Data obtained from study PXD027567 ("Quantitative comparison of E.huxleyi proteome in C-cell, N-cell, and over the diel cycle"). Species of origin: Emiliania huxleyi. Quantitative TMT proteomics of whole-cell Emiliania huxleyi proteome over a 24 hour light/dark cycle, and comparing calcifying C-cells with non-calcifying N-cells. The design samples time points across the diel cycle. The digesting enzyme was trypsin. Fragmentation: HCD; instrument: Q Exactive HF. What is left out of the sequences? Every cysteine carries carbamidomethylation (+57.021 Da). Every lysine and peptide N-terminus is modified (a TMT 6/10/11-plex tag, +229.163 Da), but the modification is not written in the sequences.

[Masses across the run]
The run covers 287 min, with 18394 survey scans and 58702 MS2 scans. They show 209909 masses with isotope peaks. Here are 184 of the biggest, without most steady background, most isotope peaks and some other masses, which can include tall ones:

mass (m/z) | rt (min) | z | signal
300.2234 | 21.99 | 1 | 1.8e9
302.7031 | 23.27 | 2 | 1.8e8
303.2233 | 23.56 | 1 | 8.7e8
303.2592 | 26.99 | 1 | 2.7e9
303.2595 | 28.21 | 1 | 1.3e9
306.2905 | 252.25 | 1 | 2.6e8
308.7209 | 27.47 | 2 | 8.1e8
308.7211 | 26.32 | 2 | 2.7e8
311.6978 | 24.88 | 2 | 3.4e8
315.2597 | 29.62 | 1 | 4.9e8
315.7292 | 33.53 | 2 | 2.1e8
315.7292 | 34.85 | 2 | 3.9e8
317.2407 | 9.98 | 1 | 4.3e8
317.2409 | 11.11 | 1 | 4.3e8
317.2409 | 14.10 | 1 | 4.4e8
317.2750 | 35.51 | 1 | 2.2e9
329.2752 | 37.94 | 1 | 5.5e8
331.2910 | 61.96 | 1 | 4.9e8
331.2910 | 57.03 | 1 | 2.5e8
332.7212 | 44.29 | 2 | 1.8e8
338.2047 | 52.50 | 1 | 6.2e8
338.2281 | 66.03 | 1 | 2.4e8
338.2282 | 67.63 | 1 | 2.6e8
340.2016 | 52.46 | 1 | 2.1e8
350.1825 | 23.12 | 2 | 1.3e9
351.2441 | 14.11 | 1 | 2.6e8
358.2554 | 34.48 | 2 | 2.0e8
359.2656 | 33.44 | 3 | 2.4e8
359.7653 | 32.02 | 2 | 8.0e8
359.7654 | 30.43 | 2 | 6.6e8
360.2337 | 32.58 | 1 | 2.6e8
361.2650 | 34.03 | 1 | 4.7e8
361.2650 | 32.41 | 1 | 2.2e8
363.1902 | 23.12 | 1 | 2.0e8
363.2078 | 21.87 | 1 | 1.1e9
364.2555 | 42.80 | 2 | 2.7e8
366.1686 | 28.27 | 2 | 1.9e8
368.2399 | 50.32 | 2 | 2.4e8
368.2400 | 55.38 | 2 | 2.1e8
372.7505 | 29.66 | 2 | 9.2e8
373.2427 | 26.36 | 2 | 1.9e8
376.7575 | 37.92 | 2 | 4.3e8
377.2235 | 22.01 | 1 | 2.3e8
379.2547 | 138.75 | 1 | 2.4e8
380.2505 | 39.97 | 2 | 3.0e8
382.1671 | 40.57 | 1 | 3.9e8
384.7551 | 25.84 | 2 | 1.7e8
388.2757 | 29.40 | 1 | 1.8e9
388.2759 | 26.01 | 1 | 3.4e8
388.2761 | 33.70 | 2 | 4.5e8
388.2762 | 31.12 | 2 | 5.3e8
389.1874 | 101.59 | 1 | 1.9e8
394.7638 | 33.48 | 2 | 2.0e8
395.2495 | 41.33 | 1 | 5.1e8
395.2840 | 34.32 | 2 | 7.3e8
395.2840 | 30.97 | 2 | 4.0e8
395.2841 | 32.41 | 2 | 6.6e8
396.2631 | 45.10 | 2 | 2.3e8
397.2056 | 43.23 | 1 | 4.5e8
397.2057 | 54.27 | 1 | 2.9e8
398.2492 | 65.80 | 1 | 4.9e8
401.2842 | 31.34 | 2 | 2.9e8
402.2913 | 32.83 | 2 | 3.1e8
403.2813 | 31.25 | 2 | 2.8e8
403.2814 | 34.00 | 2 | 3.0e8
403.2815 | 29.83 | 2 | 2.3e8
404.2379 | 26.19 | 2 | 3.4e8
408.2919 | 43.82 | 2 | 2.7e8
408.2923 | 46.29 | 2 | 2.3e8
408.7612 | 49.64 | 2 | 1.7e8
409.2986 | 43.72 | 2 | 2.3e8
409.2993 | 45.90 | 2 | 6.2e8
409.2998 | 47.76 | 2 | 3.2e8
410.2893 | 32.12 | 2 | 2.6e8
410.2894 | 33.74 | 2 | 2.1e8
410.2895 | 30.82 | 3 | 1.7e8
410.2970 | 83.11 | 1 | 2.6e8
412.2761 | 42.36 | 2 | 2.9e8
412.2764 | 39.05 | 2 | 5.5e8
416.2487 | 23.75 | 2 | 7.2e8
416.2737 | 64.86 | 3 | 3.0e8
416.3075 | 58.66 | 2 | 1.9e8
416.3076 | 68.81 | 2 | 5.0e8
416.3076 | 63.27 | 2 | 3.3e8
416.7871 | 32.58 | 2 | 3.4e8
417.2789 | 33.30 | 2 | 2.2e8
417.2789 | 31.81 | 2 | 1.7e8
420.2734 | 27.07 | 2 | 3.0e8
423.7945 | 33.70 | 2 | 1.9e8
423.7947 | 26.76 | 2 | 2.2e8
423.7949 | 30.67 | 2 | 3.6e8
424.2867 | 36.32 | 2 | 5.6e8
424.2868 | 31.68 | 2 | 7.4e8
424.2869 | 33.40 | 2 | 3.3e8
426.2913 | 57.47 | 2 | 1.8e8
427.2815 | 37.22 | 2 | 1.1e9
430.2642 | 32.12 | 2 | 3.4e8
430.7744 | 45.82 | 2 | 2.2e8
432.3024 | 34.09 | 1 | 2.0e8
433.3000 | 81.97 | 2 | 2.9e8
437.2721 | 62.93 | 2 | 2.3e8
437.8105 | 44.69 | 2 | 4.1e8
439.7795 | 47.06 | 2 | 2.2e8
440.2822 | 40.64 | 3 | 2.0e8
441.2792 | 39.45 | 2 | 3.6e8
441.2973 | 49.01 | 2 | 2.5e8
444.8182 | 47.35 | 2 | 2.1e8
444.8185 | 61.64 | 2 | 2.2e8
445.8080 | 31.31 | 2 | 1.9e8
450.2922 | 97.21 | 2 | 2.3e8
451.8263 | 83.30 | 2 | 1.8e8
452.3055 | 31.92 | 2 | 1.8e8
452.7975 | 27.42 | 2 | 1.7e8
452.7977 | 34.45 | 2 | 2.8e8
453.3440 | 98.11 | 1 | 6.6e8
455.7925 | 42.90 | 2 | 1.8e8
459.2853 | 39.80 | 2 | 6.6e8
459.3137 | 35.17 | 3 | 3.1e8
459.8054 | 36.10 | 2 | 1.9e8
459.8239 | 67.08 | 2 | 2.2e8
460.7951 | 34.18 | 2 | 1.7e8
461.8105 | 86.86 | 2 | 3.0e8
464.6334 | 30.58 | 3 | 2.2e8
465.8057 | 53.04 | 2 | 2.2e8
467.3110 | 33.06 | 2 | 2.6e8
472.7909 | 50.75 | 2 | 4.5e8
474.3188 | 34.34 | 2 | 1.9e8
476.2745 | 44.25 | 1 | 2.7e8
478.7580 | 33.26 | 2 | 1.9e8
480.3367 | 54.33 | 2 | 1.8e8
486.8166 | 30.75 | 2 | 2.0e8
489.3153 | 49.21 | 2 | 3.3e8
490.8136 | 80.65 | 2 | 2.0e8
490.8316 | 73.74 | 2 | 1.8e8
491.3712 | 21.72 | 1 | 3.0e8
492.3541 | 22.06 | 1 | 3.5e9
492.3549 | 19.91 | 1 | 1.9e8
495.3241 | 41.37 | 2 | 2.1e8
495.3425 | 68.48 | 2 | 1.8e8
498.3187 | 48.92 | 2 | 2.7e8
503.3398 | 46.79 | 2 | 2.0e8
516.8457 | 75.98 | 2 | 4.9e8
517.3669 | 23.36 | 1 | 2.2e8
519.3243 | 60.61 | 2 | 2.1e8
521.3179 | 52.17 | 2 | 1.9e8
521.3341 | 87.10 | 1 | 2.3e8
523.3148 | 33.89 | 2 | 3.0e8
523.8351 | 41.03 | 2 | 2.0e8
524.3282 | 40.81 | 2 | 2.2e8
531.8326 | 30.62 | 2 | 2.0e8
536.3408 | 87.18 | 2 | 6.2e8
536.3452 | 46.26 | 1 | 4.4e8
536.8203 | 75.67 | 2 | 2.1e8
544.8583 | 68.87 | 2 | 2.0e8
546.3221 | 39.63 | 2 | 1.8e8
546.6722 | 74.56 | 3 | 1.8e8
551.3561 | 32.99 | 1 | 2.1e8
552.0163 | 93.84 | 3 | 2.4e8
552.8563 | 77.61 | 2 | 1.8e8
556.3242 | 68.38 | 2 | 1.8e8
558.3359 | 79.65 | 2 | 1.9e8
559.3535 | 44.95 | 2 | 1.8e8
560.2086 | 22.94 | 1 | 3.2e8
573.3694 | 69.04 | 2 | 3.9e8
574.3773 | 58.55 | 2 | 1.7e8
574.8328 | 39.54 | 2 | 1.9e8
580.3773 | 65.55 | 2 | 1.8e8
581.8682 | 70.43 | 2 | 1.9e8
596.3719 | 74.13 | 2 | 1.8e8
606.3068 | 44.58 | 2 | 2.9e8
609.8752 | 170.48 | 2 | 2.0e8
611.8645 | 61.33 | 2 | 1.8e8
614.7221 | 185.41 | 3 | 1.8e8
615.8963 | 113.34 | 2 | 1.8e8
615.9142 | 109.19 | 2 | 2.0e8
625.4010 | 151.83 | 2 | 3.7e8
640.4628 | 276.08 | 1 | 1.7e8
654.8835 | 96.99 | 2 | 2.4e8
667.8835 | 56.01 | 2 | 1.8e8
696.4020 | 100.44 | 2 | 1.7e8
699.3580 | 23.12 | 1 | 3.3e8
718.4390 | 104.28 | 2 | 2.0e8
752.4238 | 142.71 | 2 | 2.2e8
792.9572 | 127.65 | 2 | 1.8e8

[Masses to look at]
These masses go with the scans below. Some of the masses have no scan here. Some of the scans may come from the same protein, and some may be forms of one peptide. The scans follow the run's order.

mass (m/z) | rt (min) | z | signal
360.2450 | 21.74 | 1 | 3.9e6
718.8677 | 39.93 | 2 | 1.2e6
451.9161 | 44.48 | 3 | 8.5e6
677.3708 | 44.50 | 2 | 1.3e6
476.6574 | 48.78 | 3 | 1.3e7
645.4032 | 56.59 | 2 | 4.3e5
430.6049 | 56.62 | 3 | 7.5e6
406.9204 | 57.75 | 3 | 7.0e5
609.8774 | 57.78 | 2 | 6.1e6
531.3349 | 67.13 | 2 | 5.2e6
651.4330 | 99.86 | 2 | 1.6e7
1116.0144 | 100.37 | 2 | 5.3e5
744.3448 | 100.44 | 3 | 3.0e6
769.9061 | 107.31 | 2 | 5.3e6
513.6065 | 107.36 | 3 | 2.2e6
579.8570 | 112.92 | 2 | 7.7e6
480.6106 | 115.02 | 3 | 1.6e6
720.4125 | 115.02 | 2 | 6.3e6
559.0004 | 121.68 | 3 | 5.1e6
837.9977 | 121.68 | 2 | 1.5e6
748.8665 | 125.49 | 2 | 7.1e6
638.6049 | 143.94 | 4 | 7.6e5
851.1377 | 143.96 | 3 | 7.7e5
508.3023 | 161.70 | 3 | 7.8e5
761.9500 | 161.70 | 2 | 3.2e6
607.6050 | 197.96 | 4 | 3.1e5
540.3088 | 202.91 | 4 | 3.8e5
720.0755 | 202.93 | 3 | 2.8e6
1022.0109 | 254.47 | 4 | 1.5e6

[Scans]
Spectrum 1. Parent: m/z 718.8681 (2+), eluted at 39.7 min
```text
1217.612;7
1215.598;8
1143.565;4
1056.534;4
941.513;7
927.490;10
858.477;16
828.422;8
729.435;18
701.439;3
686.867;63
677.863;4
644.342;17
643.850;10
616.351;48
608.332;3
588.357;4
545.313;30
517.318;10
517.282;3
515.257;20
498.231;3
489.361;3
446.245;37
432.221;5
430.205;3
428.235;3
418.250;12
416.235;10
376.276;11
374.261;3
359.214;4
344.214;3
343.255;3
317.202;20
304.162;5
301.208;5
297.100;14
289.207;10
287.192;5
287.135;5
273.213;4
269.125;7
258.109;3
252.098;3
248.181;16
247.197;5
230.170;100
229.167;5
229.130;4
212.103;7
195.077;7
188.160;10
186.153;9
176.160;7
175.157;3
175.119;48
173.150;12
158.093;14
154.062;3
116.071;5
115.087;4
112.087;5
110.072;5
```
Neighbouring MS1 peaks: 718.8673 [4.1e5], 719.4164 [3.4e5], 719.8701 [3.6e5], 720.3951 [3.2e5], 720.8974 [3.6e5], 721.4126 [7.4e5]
Peptide call: SEVALEM[+15.9949]QER (99%)
Annotation: y1 +R (175.119) | y2 +E (304.162) | y3 +Q (432.221) | b1 +S (317.202) | b2 +E (446.245) | b3 +V (545.313) | b4 +A (616.351) | b5 +L (729.435) | b6 +E (858.477) | y1-NH3 (158.093) | y2-NH3 (287.135) | y4-CH4SO (515.257) | y7-CH4SO (828.422) | y8-CH4SO (927.490) | y9-CH4SO (1056.534) | b2-H2O (428.235) | b7-CH4SO (941.513) | a1 (289.207) | a2 (418.250) | a3 (517.318) | a4 (588.357) | a5 (701.439) | prec-CH4SO^2+ (686.867) | Imm-R-NH3 (112.087) | tag ion (230.170)

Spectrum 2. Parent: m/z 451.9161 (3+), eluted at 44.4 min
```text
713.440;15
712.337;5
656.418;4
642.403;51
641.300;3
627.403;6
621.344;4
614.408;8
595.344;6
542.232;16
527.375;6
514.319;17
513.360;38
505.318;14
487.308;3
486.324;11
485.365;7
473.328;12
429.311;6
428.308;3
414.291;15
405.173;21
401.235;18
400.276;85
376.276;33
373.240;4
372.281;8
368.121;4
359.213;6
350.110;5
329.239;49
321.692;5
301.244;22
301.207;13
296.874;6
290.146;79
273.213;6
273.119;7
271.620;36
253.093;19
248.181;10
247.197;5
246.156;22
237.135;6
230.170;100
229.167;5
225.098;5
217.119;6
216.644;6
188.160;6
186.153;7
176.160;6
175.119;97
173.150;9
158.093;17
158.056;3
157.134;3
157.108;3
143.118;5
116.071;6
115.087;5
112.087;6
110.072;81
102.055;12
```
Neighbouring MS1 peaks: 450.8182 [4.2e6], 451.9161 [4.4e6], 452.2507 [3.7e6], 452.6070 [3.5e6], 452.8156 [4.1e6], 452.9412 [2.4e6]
Peptide call: VAIEAVHDDR (99%)
Annotation: y1 +R (175.119) | y2 +D (290.146) | y3 +D (405.173) | y4 +H (542.232) | y4^2+ (271.620) | y5 +V (641.300) | y6 +A (712.337) | b1 +V (329.239) | b2 +A (400.276) | b3 +I (513.360) | b4 +E (642.403) | b5 +A (713.440) | y1-H2O (157.108) | y1-NH3 (158.093) | y2-NH3 (273.119) | a1 (301.244) | a2 (372.281) | a3 (485.365) | a4 (614.408) | HD-CO internal (225.098) | VH internal (237.135) | HD internal (253.093) | HDD internal (368.121) | Imm-E (102.055) | Imm-H (110.072) | Imm-R-NH3 (112.087) | tag ion (230.170)

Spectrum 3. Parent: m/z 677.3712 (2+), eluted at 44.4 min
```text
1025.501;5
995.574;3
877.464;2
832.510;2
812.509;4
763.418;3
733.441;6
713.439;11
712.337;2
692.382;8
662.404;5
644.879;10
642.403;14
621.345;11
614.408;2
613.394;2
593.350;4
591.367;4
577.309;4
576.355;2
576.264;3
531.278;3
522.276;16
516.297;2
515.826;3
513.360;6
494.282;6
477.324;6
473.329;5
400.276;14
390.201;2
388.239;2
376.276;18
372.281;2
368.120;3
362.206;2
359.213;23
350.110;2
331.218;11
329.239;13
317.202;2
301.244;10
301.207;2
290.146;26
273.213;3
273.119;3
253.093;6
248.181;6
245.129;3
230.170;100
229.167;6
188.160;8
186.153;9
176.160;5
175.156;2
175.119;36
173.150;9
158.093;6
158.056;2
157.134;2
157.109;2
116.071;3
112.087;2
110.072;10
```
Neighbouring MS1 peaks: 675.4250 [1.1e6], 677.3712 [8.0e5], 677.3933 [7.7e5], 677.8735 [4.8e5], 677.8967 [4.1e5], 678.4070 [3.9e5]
The same neutral mass as scan 2, at another charge and at about the same time. Shared peaks include scan 2's b1, b2, b3, b4, b5, y1, y2 and y6.
Peptide call: VAIEAVHDDR (99%)
Annotation: y1 +R (175.119) | y2 +D (290.146) | y6 (712.337) | y9 +AIE (1025.501) | b1 +V (329.239) | b2 +A (400.276) | b3 +I (513.360) | b4 +E (642.403) | b5 +A (713.439) | b6 +V (812.509) | y1-H2O (157.109) | y1-NH3 (158.093) | y2-NH3 (273.119) | a1 (301.244) | a2 (372.281) | a4 (614.408) | HDD internal (368.120) | Imm-H (110.072) | Imm-R-NH3 (112.087) | tag ion (230.170)

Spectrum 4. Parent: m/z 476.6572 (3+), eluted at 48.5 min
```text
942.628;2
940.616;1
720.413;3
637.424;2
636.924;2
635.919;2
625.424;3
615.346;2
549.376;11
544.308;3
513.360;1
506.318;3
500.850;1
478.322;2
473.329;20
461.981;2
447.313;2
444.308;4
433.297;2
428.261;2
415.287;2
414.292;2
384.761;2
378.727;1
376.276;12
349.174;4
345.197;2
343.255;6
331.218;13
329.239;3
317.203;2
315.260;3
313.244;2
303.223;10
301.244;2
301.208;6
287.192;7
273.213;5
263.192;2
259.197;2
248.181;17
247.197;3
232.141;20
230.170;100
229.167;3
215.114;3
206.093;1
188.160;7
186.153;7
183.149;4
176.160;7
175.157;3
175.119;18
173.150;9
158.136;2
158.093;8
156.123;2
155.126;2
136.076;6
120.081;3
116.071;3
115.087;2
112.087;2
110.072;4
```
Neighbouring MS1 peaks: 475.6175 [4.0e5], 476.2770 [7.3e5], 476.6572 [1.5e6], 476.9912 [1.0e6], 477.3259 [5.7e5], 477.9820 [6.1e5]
Peptide call: TPIGKPK (85%)
Annotation: y1 +K (376.276) | y2 +P (473.329) | y4^2+ +GK (444.308) | y5^2+ +I (500.850) | y6^2+ +P (549.376) | b1 +T (331.218) | b5^2+ (478.322) | a1 (303.223) | a3 (513.360) | tag ion (230.170)

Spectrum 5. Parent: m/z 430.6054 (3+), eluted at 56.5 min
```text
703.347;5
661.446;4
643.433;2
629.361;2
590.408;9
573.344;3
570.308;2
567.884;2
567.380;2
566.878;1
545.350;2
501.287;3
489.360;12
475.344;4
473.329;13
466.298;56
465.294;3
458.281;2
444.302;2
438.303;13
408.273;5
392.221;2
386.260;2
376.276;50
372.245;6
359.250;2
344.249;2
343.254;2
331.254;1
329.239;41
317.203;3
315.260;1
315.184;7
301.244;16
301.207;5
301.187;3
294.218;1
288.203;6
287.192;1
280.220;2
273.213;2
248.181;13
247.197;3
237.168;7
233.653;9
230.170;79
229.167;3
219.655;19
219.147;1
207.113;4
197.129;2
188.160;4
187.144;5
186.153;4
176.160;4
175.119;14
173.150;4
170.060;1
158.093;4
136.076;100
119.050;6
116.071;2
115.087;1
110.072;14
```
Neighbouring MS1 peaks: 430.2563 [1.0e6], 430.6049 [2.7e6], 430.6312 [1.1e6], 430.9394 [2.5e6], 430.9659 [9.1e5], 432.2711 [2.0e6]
Peptide call: VHYATLK (99%)
Annotation: y1 +K (376.276) | y2 +L (489.360) | y3 +T (590.408) | y4 +A (661.446) | b1 +V (329.239) | b2 +H (466.298) | b2^2+ (233.653) | b3 +Y (629.361) | b3^2+ (315.184) | y1-NH3 (359.250) | y3-NH3^2+ (287.192) | y4-H2O (643.433) | b5-H2O^2+ (392.221) | a1 (301.244) | a2 (438.303) | Imm-H (110.072) | Imm-Y (136.076) | tag ion (230.170)

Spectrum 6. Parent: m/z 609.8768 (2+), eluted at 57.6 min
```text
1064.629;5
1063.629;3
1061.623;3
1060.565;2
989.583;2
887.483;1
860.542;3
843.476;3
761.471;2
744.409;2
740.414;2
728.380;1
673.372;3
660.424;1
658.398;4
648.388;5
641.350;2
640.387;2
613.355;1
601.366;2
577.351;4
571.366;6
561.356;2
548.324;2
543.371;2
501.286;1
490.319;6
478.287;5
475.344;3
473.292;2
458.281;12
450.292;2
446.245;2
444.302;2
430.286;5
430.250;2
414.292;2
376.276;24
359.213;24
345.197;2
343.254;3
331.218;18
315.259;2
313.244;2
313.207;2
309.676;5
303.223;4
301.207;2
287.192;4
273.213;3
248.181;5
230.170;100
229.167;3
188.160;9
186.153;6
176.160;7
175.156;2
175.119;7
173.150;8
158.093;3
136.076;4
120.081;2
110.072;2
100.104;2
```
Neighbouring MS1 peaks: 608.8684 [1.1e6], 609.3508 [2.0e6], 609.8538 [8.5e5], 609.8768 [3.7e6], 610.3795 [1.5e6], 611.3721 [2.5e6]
Peptide call: EVLSANK (90%)
Annotation: y1 +K (376.276) | y2 +N (490.319) | y3 +A (561.356) | y4 +S (648.388) | y5 +L (761.471) | y6 +V (860.542) | b1 +E (359.213) | b2 +V (458.281) | b3 +L (571.366) | b4 +S (658.398) | b6 +AN (843.476) | y2-NH3 (473.292) | b4-H2O (640.387) | a1 (331.218) | a2 (430.286) | a3 (543.371) | prec-NH3^2+ (601.366) | tag ion (230.170)

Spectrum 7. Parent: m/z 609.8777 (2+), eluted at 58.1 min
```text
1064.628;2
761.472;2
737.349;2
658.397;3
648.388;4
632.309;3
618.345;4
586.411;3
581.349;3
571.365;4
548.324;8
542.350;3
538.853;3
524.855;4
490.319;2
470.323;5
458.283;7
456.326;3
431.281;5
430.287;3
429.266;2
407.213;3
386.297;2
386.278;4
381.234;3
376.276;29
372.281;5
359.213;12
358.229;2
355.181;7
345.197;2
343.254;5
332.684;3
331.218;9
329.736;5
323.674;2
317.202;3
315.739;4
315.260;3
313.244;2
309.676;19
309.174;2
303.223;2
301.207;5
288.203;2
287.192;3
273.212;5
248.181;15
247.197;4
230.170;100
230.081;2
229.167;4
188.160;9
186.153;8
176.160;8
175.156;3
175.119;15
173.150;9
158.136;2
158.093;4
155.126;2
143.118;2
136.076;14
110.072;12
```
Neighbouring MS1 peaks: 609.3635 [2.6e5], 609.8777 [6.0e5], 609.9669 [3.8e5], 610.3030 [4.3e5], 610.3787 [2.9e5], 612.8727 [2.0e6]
The same precursor as scan 6. The peaks in common include that scan's b1, b2, b3, b4, y1, y2, y4 and y5.
Peptide call: EVLSANK (98%)
Annotation: y1 +K (376.276) | y2 +N (490.319) | y4 +SA (648.388) | y5 +L (761.472) | b1 +E (359.213) | b2 +V (458.283) | b3 +L (571.365) | b4 +S (658.397) | a1 (331.218) | a2 (430.287) | tag ion (230.170)

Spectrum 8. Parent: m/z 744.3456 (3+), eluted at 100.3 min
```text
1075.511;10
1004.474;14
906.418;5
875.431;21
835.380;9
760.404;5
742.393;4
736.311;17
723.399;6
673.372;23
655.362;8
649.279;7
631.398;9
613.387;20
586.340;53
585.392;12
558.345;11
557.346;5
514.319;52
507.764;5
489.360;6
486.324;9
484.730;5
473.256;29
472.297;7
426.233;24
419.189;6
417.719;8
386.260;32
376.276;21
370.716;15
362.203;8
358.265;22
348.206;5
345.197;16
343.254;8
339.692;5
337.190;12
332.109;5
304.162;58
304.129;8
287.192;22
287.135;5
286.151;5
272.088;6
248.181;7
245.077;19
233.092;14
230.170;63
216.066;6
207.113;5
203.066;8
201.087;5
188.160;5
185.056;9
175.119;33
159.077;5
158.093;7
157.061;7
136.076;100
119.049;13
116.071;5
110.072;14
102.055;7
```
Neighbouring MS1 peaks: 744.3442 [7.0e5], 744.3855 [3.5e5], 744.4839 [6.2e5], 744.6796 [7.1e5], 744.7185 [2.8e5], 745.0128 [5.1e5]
Peptide call: DQLSSDEAYSAVSTEDER (99%)
Annotation: y1 +R (175.119) | y2 +E (304.162) | y3 +D (419.189) | y5 +TE (649.279) | y6 +S (736.311) | y7 +V (835.380) | y8 +A (906.418) | b1 +D (345.197) | b2 +Q (473.256) | b3 +L (586.340) | b4 +S (673.372) | b5 +S (760.404) | b6 +D (875.431) | b7 +E (1004.474) | b8 +A (1075.511) | y1-NH3 (158.093) | y2-H2O (286.151) | y2-NH3 (287.135) | b4-H2O (655.362) | b5-H2O (742.393) | a3 (558.345) | SA internal (159.077) | SD-H2O internal (185.056) | EA internal (201.087) | SD internal (203.066) | DE internal (245.077) | SDE internal (332.109) | Imm-E (102.055) | Imm-Y (136.076) | tag ion (230.170)

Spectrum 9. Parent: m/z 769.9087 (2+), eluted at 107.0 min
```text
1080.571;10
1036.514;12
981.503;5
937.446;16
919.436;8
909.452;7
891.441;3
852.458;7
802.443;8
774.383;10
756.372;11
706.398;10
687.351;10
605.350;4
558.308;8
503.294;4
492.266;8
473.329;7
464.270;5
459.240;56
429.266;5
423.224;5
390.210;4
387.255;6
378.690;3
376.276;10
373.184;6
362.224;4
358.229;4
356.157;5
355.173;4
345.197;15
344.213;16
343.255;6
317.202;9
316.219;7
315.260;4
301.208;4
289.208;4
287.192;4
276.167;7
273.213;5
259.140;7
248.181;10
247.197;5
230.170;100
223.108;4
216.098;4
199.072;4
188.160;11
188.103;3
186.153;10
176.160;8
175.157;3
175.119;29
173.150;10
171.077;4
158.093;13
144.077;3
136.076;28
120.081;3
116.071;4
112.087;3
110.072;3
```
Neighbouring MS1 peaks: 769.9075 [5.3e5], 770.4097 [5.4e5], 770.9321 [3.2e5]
Peptide call: NDVESYVINTR (99%)
Annotation: y1 +R (175.119) | y2 +T (276.167) | y3 +N (390.210) | y4 +I (503.294) | y7 +SYV (852.458) | y8 +E (981.503) | y9 +V (1080.571) | b1 +N (344.213) | b2 +D (459.240) | b3 +V (558.308) | b4 +E (687.351) | b5 +S (774.383) | b6 +Y (937.446) | b7 +V (1036.514) | y1-NH3 (158.093) | y2-NH3 (259.140) | y3-NH3 (373.184) | b5-H2O (756.372) | b6-H2O (919.436) | a1 (316.219) | a6 (909.452) | NT-CO internal (188.103) | NT internal (216.098) | Imm-R-NH3 (112.087) | Imm-Y (136.076) | tag ion (230.170)

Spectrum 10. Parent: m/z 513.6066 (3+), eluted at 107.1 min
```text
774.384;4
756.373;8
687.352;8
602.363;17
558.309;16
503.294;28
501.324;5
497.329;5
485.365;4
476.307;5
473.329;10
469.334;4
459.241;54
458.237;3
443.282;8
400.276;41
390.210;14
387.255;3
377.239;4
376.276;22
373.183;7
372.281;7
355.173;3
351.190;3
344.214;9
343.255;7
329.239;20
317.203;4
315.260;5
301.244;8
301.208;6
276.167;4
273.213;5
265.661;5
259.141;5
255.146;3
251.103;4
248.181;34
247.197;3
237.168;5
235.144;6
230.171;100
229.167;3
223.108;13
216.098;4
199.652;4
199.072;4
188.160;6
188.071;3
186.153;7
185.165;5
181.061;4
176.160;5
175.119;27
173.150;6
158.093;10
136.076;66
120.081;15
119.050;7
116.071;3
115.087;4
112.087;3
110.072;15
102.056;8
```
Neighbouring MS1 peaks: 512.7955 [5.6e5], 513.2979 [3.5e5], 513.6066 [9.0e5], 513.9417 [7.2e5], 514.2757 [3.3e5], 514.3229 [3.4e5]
The same neutral mass as scan 9, in a different charge state and at about the same time. Recurring here: scan 9's b2, b3, b4, b5, y1, y2, y3 and y4.
Peptide call: NDVESYVINTR (99%)
Annotation: y1 +R (175.119) | y2 +T (276.167) | y3 +N (390.210) | y4 +I (503.294) | y5 +V (602.363) | b1 +N (344.214) | b2 +D (459.241) | b3 +V (558.309) | b4 +E (687.352) | b5 +S (774.384) | y1-NH3 (158.093) | y2-NH3 (259.141) | y3-NH3 (373.183) | b5-H2O (756.373) | Imm-E (102.056) | Imm-R-NH3 (112.087) | Imm-Y (136.076) | tag ion (230.171)

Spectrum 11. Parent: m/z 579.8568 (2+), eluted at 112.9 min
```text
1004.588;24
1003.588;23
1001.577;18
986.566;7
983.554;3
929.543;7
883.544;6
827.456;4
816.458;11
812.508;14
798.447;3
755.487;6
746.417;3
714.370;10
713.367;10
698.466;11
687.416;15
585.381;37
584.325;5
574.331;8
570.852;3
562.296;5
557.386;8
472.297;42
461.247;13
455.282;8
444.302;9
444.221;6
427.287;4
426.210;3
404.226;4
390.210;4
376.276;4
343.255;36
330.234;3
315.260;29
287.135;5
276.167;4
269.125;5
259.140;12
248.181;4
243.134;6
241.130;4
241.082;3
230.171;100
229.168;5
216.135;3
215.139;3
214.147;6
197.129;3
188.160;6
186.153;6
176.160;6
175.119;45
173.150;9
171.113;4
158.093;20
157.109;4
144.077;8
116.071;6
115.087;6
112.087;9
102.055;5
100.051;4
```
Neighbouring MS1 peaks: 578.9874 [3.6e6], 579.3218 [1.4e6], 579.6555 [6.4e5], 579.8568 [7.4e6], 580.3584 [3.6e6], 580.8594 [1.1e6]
Peptide call: IELIGGATR (99%)
Annotation: y1 +R (175.119) | y2 +T (276.167) | y4 +GA (404.226) | y5 +G (461.247) | y6 +I (574.331) | y7 +L (687.416) | y8 +E (816.458) | b1 +I (343.255) | b2 +E (472.297) | b3 +L (585.381) | b4 +I (698.466) | b5 +G (755.487) | b6 +G (812.508) | b7 +A (883.544) | y1-H2O (157.109) | y1-NH3 (158.093) | y2-NH3 (259.140) | y5-NH3 (444.221) | y8-H2O (798.447) | a1 (315.260) | a2 (444.302) | a3 (557.386) | prec-H2O^2+ (570.852) | IG internal (171.113) | EL-CO internal (215.139) | EL internal (243.134) | GGAT internal (287.135) | Imm-E (102.055) | Imm-R-NH3 (112.087) | tag ion (230.171)

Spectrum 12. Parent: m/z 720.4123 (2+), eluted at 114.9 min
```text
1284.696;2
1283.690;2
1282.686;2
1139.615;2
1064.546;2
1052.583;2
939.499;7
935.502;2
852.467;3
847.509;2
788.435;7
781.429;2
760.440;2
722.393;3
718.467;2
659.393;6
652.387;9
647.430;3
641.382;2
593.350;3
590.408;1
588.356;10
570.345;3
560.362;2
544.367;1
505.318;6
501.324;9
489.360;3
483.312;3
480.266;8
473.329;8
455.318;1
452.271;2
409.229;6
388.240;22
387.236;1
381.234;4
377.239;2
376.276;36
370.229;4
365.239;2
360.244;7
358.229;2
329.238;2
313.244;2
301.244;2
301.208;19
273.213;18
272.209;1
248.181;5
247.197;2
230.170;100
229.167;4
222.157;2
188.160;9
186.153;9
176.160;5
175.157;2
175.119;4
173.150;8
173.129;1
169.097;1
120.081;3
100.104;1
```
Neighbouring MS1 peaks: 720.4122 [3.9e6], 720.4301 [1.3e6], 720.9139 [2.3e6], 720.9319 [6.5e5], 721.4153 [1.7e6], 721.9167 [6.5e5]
Peptide call: ASISAEFEK (99%)
Annotation: y1 +K (376.276) | y2 +E (505.318) | y3 +F (652.387) | y4 +E (781.429) | y5 +A (852.467) | y6 +S (939.499) | y7 +I (1052.583) | y8 +S (1139.615) | b1 +A (301.208) | b2 +S (388.240) | b3 +I (501.324) | b4 +S (588.356) | b5 +A (659.393) | b6 +E (788.435) | b7 +F (935.502) | b8 +E (1064.546) | b2-H2O (370.229) | b3-H2O (483.312) | b4-H2O (570.345) | b5-H2O (641.382) | a1 (273.213) | a2 (360.244) | a3 (473.329) | a4 (560.362) | a6 (760.440) | Imm-F (120.081) | tag ion (230.170)

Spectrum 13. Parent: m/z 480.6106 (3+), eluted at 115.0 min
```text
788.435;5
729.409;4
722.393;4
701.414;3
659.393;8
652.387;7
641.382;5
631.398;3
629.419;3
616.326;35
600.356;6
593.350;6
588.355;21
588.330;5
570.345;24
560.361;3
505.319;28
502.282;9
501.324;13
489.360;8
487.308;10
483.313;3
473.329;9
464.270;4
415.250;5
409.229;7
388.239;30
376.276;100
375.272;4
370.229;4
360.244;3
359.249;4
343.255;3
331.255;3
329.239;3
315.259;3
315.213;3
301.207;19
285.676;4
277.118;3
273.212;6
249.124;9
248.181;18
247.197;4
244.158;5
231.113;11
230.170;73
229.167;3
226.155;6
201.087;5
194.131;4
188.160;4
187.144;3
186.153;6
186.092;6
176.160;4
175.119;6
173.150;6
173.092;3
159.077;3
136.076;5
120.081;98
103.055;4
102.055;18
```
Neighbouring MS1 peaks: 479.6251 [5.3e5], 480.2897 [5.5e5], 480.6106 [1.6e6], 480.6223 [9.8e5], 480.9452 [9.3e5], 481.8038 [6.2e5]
The same neutral mass as scan 12, in a different charge state and at about the same time. Shared peaks include scan 12's b2, b3, b4, b5, b6, y1, y2 and y3.
Peptide call: ASISAEFEK (99%)
Annotation: y1 +K (376.276) | y2 +E (505.319) | y3 +F (652.387) | b1 +A (301.207) | b2 +S (388.239) | b3 +I (501.324) | b4 +S (588.355) | b5 +A (659.393) | b6 +E (788.435) | y1-NH3 (359.249) | y2-H2O (487.308) | y2-H2O^2+ (244.158) | b2-H2O (370.229) | b3-H2O (483.313) | b4-H2O (570.345) | b5-H2O (641.382) | a1 (273.212) | a2 (360.244) | a3 (473.329) | a4 (560.361) | a5 (631.398) | SA internal (159.077) | AE-CO internal (173.092) | AE internal (201.087) | EF-CO internal (249.124) | EF internal (277.118) | Imm-E (102.055) | Imm-F (120.081) | tag ion (230.170)

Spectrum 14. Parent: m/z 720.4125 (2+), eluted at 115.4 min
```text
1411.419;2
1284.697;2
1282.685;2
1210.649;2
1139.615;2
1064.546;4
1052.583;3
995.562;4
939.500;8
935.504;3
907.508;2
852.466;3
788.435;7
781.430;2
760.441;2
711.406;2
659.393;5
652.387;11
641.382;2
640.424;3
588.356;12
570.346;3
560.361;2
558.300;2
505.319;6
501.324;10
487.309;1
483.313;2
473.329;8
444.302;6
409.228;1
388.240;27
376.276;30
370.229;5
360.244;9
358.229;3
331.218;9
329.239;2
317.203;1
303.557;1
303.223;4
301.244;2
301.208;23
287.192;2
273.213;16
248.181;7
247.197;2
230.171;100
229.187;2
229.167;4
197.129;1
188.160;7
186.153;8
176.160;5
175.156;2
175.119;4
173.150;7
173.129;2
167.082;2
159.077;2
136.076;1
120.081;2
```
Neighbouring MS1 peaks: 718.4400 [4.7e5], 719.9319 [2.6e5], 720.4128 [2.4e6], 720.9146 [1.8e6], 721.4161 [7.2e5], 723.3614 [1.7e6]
The same precursor as scan 12. Shared peaks include that scan's y1, y2, y3, y4, y5, y6, y7 and y8.
Peptide call: ASISAEFEK (99%)
Annotation: y1 +K (376.276) | y2 +E (505.319) | y3 +F (652.387) | y4 +E (781.430) | y5 +A (852.466) | y6 +S (939.500) | y7 +I (1052.583) | y8 +S (1139.615) | b1 +A (301.208) | b2 +S (388.240) | b3 +I (501.324) | b4 +S (588.356) | b5 +A (659.393) | b6 +E (788.435) | b7 +F (935.504) | b8 +E (1064.546) | y2-H2O (487.309) | b2-H2O (370.229) | b3-H2O (483.313) | b4-H2O (570.346) | b5-H2O (641.382) | a1 (273.213) | a2 (360.244) | a3 (473.329) | a4 (560.361) | a6 (760.441) | a7 (907.508) | prec-H2O^2+ (711.406) | SA internal (159.077) | Imm-F (120.081) | tag ion (230.171)

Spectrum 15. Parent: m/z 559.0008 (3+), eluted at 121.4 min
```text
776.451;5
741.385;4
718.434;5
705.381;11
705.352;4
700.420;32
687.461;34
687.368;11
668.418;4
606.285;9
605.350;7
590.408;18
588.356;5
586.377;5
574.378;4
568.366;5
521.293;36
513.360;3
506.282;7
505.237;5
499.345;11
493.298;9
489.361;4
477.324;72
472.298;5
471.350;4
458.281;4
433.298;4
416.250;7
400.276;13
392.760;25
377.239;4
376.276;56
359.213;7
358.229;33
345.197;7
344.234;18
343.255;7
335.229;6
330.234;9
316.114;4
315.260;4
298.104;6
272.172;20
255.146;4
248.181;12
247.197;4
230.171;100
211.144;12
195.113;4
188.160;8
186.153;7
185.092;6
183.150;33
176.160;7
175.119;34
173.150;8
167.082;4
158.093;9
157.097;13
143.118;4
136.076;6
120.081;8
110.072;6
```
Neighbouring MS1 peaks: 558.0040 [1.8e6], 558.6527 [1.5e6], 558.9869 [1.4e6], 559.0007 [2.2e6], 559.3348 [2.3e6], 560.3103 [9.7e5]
Peptide call: QYPSVSPPITK (99%)
Annotation: y1 +K (376.276) | y2 +T (477.324) | y3 +I (590.408) | y4 +P (687.461) | y4^2+ (344.234) | y5^2+ +P (392.760) | b1 +Q (358.229) | b2 +Y (521.293) | b4 +PS (705.381) | y4-H2O^2+ (335.229) | b4-H2O (687.368) | a1 (330.234) | a2 (493.298) | PS-CO internal (157.097) | PS-H2O internal (167.082) | PI-CO internal (183.150) | PS internal (185.092) | PP internal (195.113) | PI internal (211.144) | Imm-Y (136.076) | tag ion (230.171)

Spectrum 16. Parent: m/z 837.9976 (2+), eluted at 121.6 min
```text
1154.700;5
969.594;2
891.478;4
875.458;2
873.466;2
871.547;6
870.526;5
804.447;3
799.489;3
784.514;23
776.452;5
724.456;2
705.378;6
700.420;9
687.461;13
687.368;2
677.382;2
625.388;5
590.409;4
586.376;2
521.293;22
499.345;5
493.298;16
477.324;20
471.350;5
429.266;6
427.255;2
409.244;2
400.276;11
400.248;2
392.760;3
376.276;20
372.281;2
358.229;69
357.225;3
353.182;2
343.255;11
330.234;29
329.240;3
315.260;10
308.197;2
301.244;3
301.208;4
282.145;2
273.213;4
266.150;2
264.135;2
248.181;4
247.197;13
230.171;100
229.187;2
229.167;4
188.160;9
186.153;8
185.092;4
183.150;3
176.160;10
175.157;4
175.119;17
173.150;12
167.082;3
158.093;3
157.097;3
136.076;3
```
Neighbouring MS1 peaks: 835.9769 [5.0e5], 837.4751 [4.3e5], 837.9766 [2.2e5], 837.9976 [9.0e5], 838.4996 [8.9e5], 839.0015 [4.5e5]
Same neutral mass as scan 15, at another charge and at about the same time. Recurring here: that scan's b1, b2, b4, y1, y2, y3, y4 and y5^2+.
Peptide call: QYPSVSPPITK (99%)
Annotation: y1 +K (376.276) | y2 +T (477.324) | y3 +I (590.409) | y4 +P (687.461) | y5 +P (784.514) | y5^2+ (392.760) | y6 +S (871.547) | y9 +PSV (1154.700) | b1 +Q (358.229) | b2 +Y (521.293) | b4 +PS (705.378) | b5 +V (804.447) | b6 +S (891.478) | b4-H2O (687.368) | b6-H2O (873.466) | a1 (330.234) | a2 (493.298) | a4 (677.382) | a5 (776.452) | PS-CO internal (157.097) | PS-H2O internal (167.082) | PS internal (185.092) | SPP-H2O internal (264.135) | SPP internal (282.145) | PPI internal (308.197) | PPIT internal (409.244) | Imm-Y (136.076) | tag ion (230.171)
Further peaks fit a co-eluting peptide: LGVSNVAVVTTNDR (2+), giving y1 (175.119) | b2 (400.276) | b3 (499.345) | b4 (586.376) | b5 (700.420) | b6 (799.489) | b7 (870.526) | y8 (875.458) | b8 (969.594)

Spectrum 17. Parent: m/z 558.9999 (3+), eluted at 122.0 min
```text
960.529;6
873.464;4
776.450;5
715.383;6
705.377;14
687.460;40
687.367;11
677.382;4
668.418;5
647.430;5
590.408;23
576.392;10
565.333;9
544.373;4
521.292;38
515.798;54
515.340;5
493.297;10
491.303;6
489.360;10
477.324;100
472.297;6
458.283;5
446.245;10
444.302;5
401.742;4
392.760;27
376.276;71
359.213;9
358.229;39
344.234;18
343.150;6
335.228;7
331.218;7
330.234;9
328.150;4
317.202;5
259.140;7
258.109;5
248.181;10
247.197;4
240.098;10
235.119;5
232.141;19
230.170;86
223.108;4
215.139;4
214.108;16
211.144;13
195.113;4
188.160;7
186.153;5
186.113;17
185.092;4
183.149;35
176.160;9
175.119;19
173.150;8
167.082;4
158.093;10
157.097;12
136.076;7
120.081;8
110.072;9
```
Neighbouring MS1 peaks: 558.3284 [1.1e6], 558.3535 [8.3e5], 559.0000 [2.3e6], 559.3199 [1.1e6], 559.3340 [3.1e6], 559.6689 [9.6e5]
The same precursor as scan 15. Shared peaks include scan 15's b2, b4, y1, y2, y3, y4, y4^2+ and y5^2+.
Peptide call: QYPSVSPPITK (99%)
Annotation: y1 +K (376.276) | y2 +T (477.324) | y3 +I (590.408) | y4 +P (687.460) | y4^2+ (344.234) | y5^2+ +P (392.760) | b1 +Q (358.229) | b2 +Y (521.292) | b4 +PS (705.377) | y4-H2O^2+ (335.228) | b4-H2O (687.367) | b6-H2O (873.464) | a1 (330.234) | a2 (493.297) | a4 (677.382) | PS-CO internal (157.097) | PS-H2O internal (167.082) | PI-CO internal (183.149) | PS internal (185.092) | PP internal (195.113) | PI internal (211.144) | IT internal (215.139) | Imm-Y (136.076) | tag ion (230.170)

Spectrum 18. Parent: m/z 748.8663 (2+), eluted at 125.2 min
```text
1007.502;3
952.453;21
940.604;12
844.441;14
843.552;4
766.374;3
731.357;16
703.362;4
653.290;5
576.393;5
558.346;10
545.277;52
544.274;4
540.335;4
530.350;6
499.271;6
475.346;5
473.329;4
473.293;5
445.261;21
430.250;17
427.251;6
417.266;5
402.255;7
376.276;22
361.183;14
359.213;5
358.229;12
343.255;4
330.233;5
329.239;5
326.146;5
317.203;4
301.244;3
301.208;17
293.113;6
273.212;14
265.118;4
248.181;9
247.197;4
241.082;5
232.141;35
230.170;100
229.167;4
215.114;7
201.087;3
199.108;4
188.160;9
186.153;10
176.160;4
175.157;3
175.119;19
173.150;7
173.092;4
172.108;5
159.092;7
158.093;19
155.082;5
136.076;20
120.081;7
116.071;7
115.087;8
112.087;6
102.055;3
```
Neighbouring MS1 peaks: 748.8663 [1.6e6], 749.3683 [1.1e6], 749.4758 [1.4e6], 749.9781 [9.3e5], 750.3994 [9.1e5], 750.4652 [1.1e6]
Peptide call: AEDWLYEEGR (99%)
Annotation: y1 +R (175.119) | y2 +G (232.141) | y3 +E (361.183) | y5 +YE (653.290) | y6 +L (766.374) | y7 +W (952.453) | b1 +A (301.208) | b2 +E (430.250) | b3 +D (545.277) | b4 +W (731.357) | b5 +L (844.441) | b6 +Y (1007.502) | y1-NH3 (158.093) | y2-NH3 (215.114) | a1 (273.212) | a2 (402.255) | a4 (703.362) | YE-CO internal (265.118) | YE internal (293.113) | Imm-E (102.055) | Imm-R-NH3 (112.087) | Imm-Y (136.076) | Imm-W (159.092) | tag ion (230.170)
Further peaks fit a co-eluting peptide: QSLPPGLTVK (2+), giving y1 (376.276) | b2 (445.261) | y2 (475.346) | b3 (558.346) | y3 (576.393) | y6 (843.552) | y7 (940.604)

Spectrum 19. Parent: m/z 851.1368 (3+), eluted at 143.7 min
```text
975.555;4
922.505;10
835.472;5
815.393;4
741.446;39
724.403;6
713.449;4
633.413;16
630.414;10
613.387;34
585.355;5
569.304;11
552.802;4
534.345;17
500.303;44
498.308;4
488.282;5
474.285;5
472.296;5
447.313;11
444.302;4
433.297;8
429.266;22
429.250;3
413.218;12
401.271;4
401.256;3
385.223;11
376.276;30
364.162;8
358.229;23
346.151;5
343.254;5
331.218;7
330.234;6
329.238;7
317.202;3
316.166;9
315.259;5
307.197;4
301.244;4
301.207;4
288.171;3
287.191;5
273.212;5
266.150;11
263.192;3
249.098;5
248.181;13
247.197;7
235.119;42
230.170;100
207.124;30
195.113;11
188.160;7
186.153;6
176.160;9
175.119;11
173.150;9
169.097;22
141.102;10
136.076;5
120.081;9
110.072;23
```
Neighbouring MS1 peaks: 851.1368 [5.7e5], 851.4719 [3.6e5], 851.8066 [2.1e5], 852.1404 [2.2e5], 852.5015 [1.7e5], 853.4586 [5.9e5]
Peptide call: QAALQPHEPPAFLSSDVSAK (99%)
Annotation: y1 +K (376.276) | y2 +A (447.313) | y3 +S (534.345) | y4 +V (633.413) | y6 +SD (835.472) | y7 +S (922.505) | y12^2+ (724.403) | b1 +Q (358.229) | b2 +A (429.266) | b3 +A (500.303) | b4 +L (613.387) | b5 +Q (741.446) | b7 +PH (975.555) | b7^2+ (488.282) | b8^2+ +E (552.802) | a1 (330.234) | a2 (401.271) | a5 (713.449) | PA-CO internal (141.102) | PA internal (169.097) | PP internal (195.113) | PH-CO internal (207.124) | PH internal (235.119) | PPA internal (266.150) | PAF internal (316.166) | PHE-H2O internal (346.151) | PHE internal (364.162) | PPAF internal (413.218) | PAFL internal (429.250) | Imm-H (110.072) | Imm-F (120.081) | tag ion (230.170)

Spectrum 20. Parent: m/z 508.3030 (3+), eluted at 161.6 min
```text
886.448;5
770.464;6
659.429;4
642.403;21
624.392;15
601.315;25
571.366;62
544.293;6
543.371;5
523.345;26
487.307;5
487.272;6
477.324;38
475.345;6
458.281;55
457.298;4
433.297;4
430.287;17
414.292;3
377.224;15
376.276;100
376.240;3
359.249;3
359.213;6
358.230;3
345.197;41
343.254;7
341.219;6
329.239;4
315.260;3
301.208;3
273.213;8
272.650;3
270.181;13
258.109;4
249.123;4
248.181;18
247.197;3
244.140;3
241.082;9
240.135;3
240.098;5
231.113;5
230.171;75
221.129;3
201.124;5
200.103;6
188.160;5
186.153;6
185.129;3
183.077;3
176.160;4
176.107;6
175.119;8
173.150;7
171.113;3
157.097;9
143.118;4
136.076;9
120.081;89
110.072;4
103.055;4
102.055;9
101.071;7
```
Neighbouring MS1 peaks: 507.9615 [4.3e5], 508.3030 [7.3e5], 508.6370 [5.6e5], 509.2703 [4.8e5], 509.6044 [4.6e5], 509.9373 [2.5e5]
Peptide call: DILAQEFTK (99%)
Annotation: y1 +K (376.276) | y2 +T (477.324) | y3 +F (624.392) | y4^2+ +E (377.224) | b1 +D (345.197) | b2 +I (458.281) | b3 +L (571.366) | b4 +A (642.403) | b5 +Q (770.464) | y1-NH3 (359.249) | a2 (430.287) | a3 (543.371) | LA internal (185.129) | AQ internal (200.103) | FT-CO internal (221.129) | FT-H2O internal (231.113) | QE-H2O internal (240.098) | FT internal (249.123) | QE internal (258.109) | Imm-Q (101.071) | Imm-E (102.055) | Imm-F (120.081) | tag ion (230.171)

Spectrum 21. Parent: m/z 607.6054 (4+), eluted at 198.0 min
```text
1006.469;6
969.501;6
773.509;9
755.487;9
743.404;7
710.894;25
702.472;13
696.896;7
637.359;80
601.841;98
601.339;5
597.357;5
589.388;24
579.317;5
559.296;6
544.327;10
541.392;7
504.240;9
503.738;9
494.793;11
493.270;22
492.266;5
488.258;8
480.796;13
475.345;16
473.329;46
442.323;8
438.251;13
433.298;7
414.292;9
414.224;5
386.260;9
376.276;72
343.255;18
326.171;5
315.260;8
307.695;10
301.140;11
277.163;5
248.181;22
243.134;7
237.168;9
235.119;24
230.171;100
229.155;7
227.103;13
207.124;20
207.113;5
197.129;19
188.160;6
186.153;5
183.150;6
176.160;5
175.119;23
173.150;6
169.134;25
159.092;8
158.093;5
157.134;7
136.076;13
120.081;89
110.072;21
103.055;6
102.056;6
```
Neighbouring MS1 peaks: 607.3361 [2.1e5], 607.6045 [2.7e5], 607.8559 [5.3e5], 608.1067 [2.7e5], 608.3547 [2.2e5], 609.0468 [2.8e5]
Peptide call: LRDFNIVDAFPHAINVK (99%)
Annotation: y1 +K (376.276) | y2 +V (475.345) | y3 +N (589.388) | y4 +I (702.472) | y5 +A (773.509) | b1 +L (343.255) | b3^2+ +RD (307.695) | b5^2+ +FN (438.251) | b6^2+ +I (494.793) | b7^2+ +V (544.327) | b8^2+ +D (601.841) | b9^2+ +A (637.359) | b10^2+ +F (710.894) | b3-NH3 (597.357) | a1 (315.260) | PH-CO internal (207.124) | PH internal (235.119) | Imm-H (110.072) | Imm-F (120.081) | tag ion (230.171)

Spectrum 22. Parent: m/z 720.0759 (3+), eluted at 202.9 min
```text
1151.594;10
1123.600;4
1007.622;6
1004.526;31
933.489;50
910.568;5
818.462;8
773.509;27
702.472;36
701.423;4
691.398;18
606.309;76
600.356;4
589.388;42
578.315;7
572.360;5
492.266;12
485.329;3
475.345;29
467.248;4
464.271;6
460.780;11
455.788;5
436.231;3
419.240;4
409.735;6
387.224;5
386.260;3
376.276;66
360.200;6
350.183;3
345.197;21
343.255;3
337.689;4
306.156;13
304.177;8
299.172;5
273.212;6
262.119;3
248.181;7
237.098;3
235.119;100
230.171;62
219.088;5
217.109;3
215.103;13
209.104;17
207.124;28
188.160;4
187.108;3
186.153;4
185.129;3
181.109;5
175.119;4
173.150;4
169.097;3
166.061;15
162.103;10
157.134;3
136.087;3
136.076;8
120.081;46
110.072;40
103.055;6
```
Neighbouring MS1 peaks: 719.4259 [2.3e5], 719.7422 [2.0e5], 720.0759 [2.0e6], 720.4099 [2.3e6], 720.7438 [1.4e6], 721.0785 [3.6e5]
Against scan 21, this peptide measures about 269.19 Da lighter. Recurring here: scan 21's y1, y2, y3, y4 and y5.
Peptide call: DFNIVDAFPHAINVK (99%)
Annotation: y1 +K (376.276) | y2 +V (475.345) | y3 +N (589.388) | y4 +I (702.472) | y5 +A (773.509) | y6 +H (910.568) | y6^2+ (455.788) | y7 +P (1007.622) | b1 +D (345.197) | b2 +F (492.266) | b3 +N (606.309) | b5 +IV (818.462) | b6 +D (933.489) | b7 +A (1004.526) | b8 +F (1151.594) | y3-NH3 (572.360) | a2 (464.271) | a3 (578.315) | a8 (1123.600) | AI-CO internal (157.134) | HA-CO internal (181.109) | AI internal (185.129) | VD-CO internal (187.108) | PH-CO internal (207.124) | HA internal (209.104) | VD internal (215.103) | PH internal (235.119) | FN internal (262.119) | AIN internal (299.172) | PHA internal (306.156) | PHAI internal (419.240) | HAIN internal (436.231) | Imm-H (110.072) | Imm-F (120.081) | tag ion (230.171)

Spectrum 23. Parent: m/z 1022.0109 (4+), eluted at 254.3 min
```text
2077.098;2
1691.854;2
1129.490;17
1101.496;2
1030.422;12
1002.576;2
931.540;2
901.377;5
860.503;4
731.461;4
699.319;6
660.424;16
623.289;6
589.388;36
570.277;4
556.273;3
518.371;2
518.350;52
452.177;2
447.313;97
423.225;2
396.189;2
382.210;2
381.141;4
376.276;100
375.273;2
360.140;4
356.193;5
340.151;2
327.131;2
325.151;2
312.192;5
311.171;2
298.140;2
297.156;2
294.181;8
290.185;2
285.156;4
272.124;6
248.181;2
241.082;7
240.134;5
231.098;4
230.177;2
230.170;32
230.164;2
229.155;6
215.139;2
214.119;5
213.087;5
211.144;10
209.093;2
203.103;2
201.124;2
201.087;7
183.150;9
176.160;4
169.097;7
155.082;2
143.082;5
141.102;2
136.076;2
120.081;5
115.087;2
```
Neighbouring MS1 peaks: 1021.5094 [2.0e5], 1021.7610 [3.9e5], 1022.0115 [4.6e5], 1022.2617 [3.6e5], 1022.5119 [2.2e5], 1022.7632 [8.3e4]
Peptide call: YDDYDEVPLTEEEVAEAIANETAAAAAAAEAAAAAK selected as M+2 (90%)
Annotation: y1 +K (376.276) | y2 +A (447.313) | y3 +A (518.350) | y4 +A (589.388) | y5 +A (660.424) | y6 +A (731.461) | y7 +E (860.503) | y8 +A (931.540) | y9 +A (1002.576) | b3 +YDD (623.289) | b5 +YD (901.377) | b6 +E (1030.422) | b7 +V (1129.490) | a7 (1101.496) | AA-CO internal (115.087) | AA internal (143.082) | PL-CO internal (183.150) | AE internal (201.087) | TE-CO internal (203.103) | PL internal (211.144) | TE-H2O internal (213.087) | AAA internal (214.119) | LT internal (215.139) | TE internal (231.098) | AEA internal (272.124) | AAAA internal (285.156) | PLT-H2O internal (294.181) | PLT internal (312.192) | TEE internal (360.140) | PLTEE internal (570.277) | PLTEEE internal (699.319) | Imm-Y (136.076) | tag ion (230.170)

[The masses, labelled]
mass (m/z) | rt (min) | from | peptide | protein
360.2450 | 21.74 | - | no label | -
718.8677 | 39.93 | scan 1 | SEVALEM[+15.9949]QER | Uncharacterized protein (R1DML5)
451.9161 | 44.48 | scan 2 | VAIEAVHDDR | Uncharacterized protein (R1DML5)
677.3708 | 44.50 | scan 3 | VAIEAVHDDR | Uncharacterized protein (R1DML5)
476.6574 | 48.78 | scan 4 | TPIGKPK | Uncharacterized protein (R1DML5)
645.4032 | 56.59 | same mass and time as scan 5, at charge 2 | VHYATLK | Uncharacterized protein (R1DML5)
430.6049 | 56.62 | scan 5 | VHYATLK | Uncharacterized protein (R1DML5)
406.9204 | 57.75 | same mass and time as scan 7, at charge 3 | EVLSANK | Uncharacterized protein (R1DML5)
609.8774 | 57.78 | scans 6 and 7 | EVLSANK | Uncharacterized protein (R1DML5)
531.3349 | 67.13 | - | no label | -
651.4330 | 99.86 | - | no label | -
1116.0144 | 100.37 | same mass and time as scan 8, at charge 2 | DQLSSDEAYSAVSTEDER | Uncharacterized protein (R1DML5)
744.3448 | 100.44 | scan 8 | DQLSSDEAYSAVSTEDER | Uncharacterized protein (R1DML5)
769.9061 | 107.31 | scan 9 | NDVESYVINTR | Uncharacterized protein (R1DML5)
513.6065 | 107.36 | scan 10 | NDVESYVINTR | Uncharacterized protein (R1DML5)
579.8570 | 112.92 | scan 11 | IELIGGATR | Uncharacterized protein (R1DML5)
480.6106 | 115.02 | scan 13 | ASISAEFEK | Uncharacterized protein (R1DML5)
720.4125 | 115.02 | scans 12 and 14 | ASISAEFEK | Uncharacterized protein (R1DML5)
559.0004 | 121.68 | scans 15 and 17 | QYPSVSPPITK | Uncharacterized protein (R1DML5)
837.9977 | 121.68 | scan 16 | QYPSVSPPITK | Uncharacterized protein (R1DML5)
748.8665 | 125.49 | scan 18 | AEDWLYEEGR | Uncharacterized protein (R1DML5)
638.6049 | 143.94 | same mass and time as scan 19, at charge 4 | QAALQPHEPPAFLSSDVSAK | Uncharacterized protein (R1DML5)
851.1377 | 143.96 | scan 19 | QAALQPHEPPAFLSSDVSAK | Uncharacterized protein (R1DML5)
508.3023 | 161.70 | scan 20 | DILAQEFTK | Uncharacterized protein (R1DML5)
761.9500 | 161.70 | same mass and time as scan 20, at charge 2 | DILAQEFTK | Uncharacterized protein (R1DML5)
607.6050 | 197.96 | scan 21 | LRDFNIVDAFPHAINVK | Uncharacterized protein (R1DML5)
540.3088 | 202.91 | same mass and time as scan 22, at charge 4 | DFNIVDAFPHAINVK | Uncharacterized protein (R1DML5)
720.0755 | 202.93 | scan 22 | DFNIVDAFPHAINVK | Uncharacterized protein (R1DML5)
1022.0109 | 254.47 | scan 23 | YDDYDEVPLTEEEVAEAIANETAAAAAAAEAAAAAK selected as M+2 | Uncharacterized protein (R1DML5)

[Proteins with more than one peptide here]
- Scans 1, 2, 3, 4, 5, 6, 7, 8, 9, 10, 11, 12, 13, 14, 15, 16, 17, 18, 19, 20, 21, 22 and 23: 16 peptides of Uncharacterized protein (EMIHUDRAFT_462358, R1DML5). These scans cover residues 209-228, 245-251, 255-264, 307-315, 344-360, 448-454, 489-534, 599-605, 647-694 and 808-827 of its 906 residues.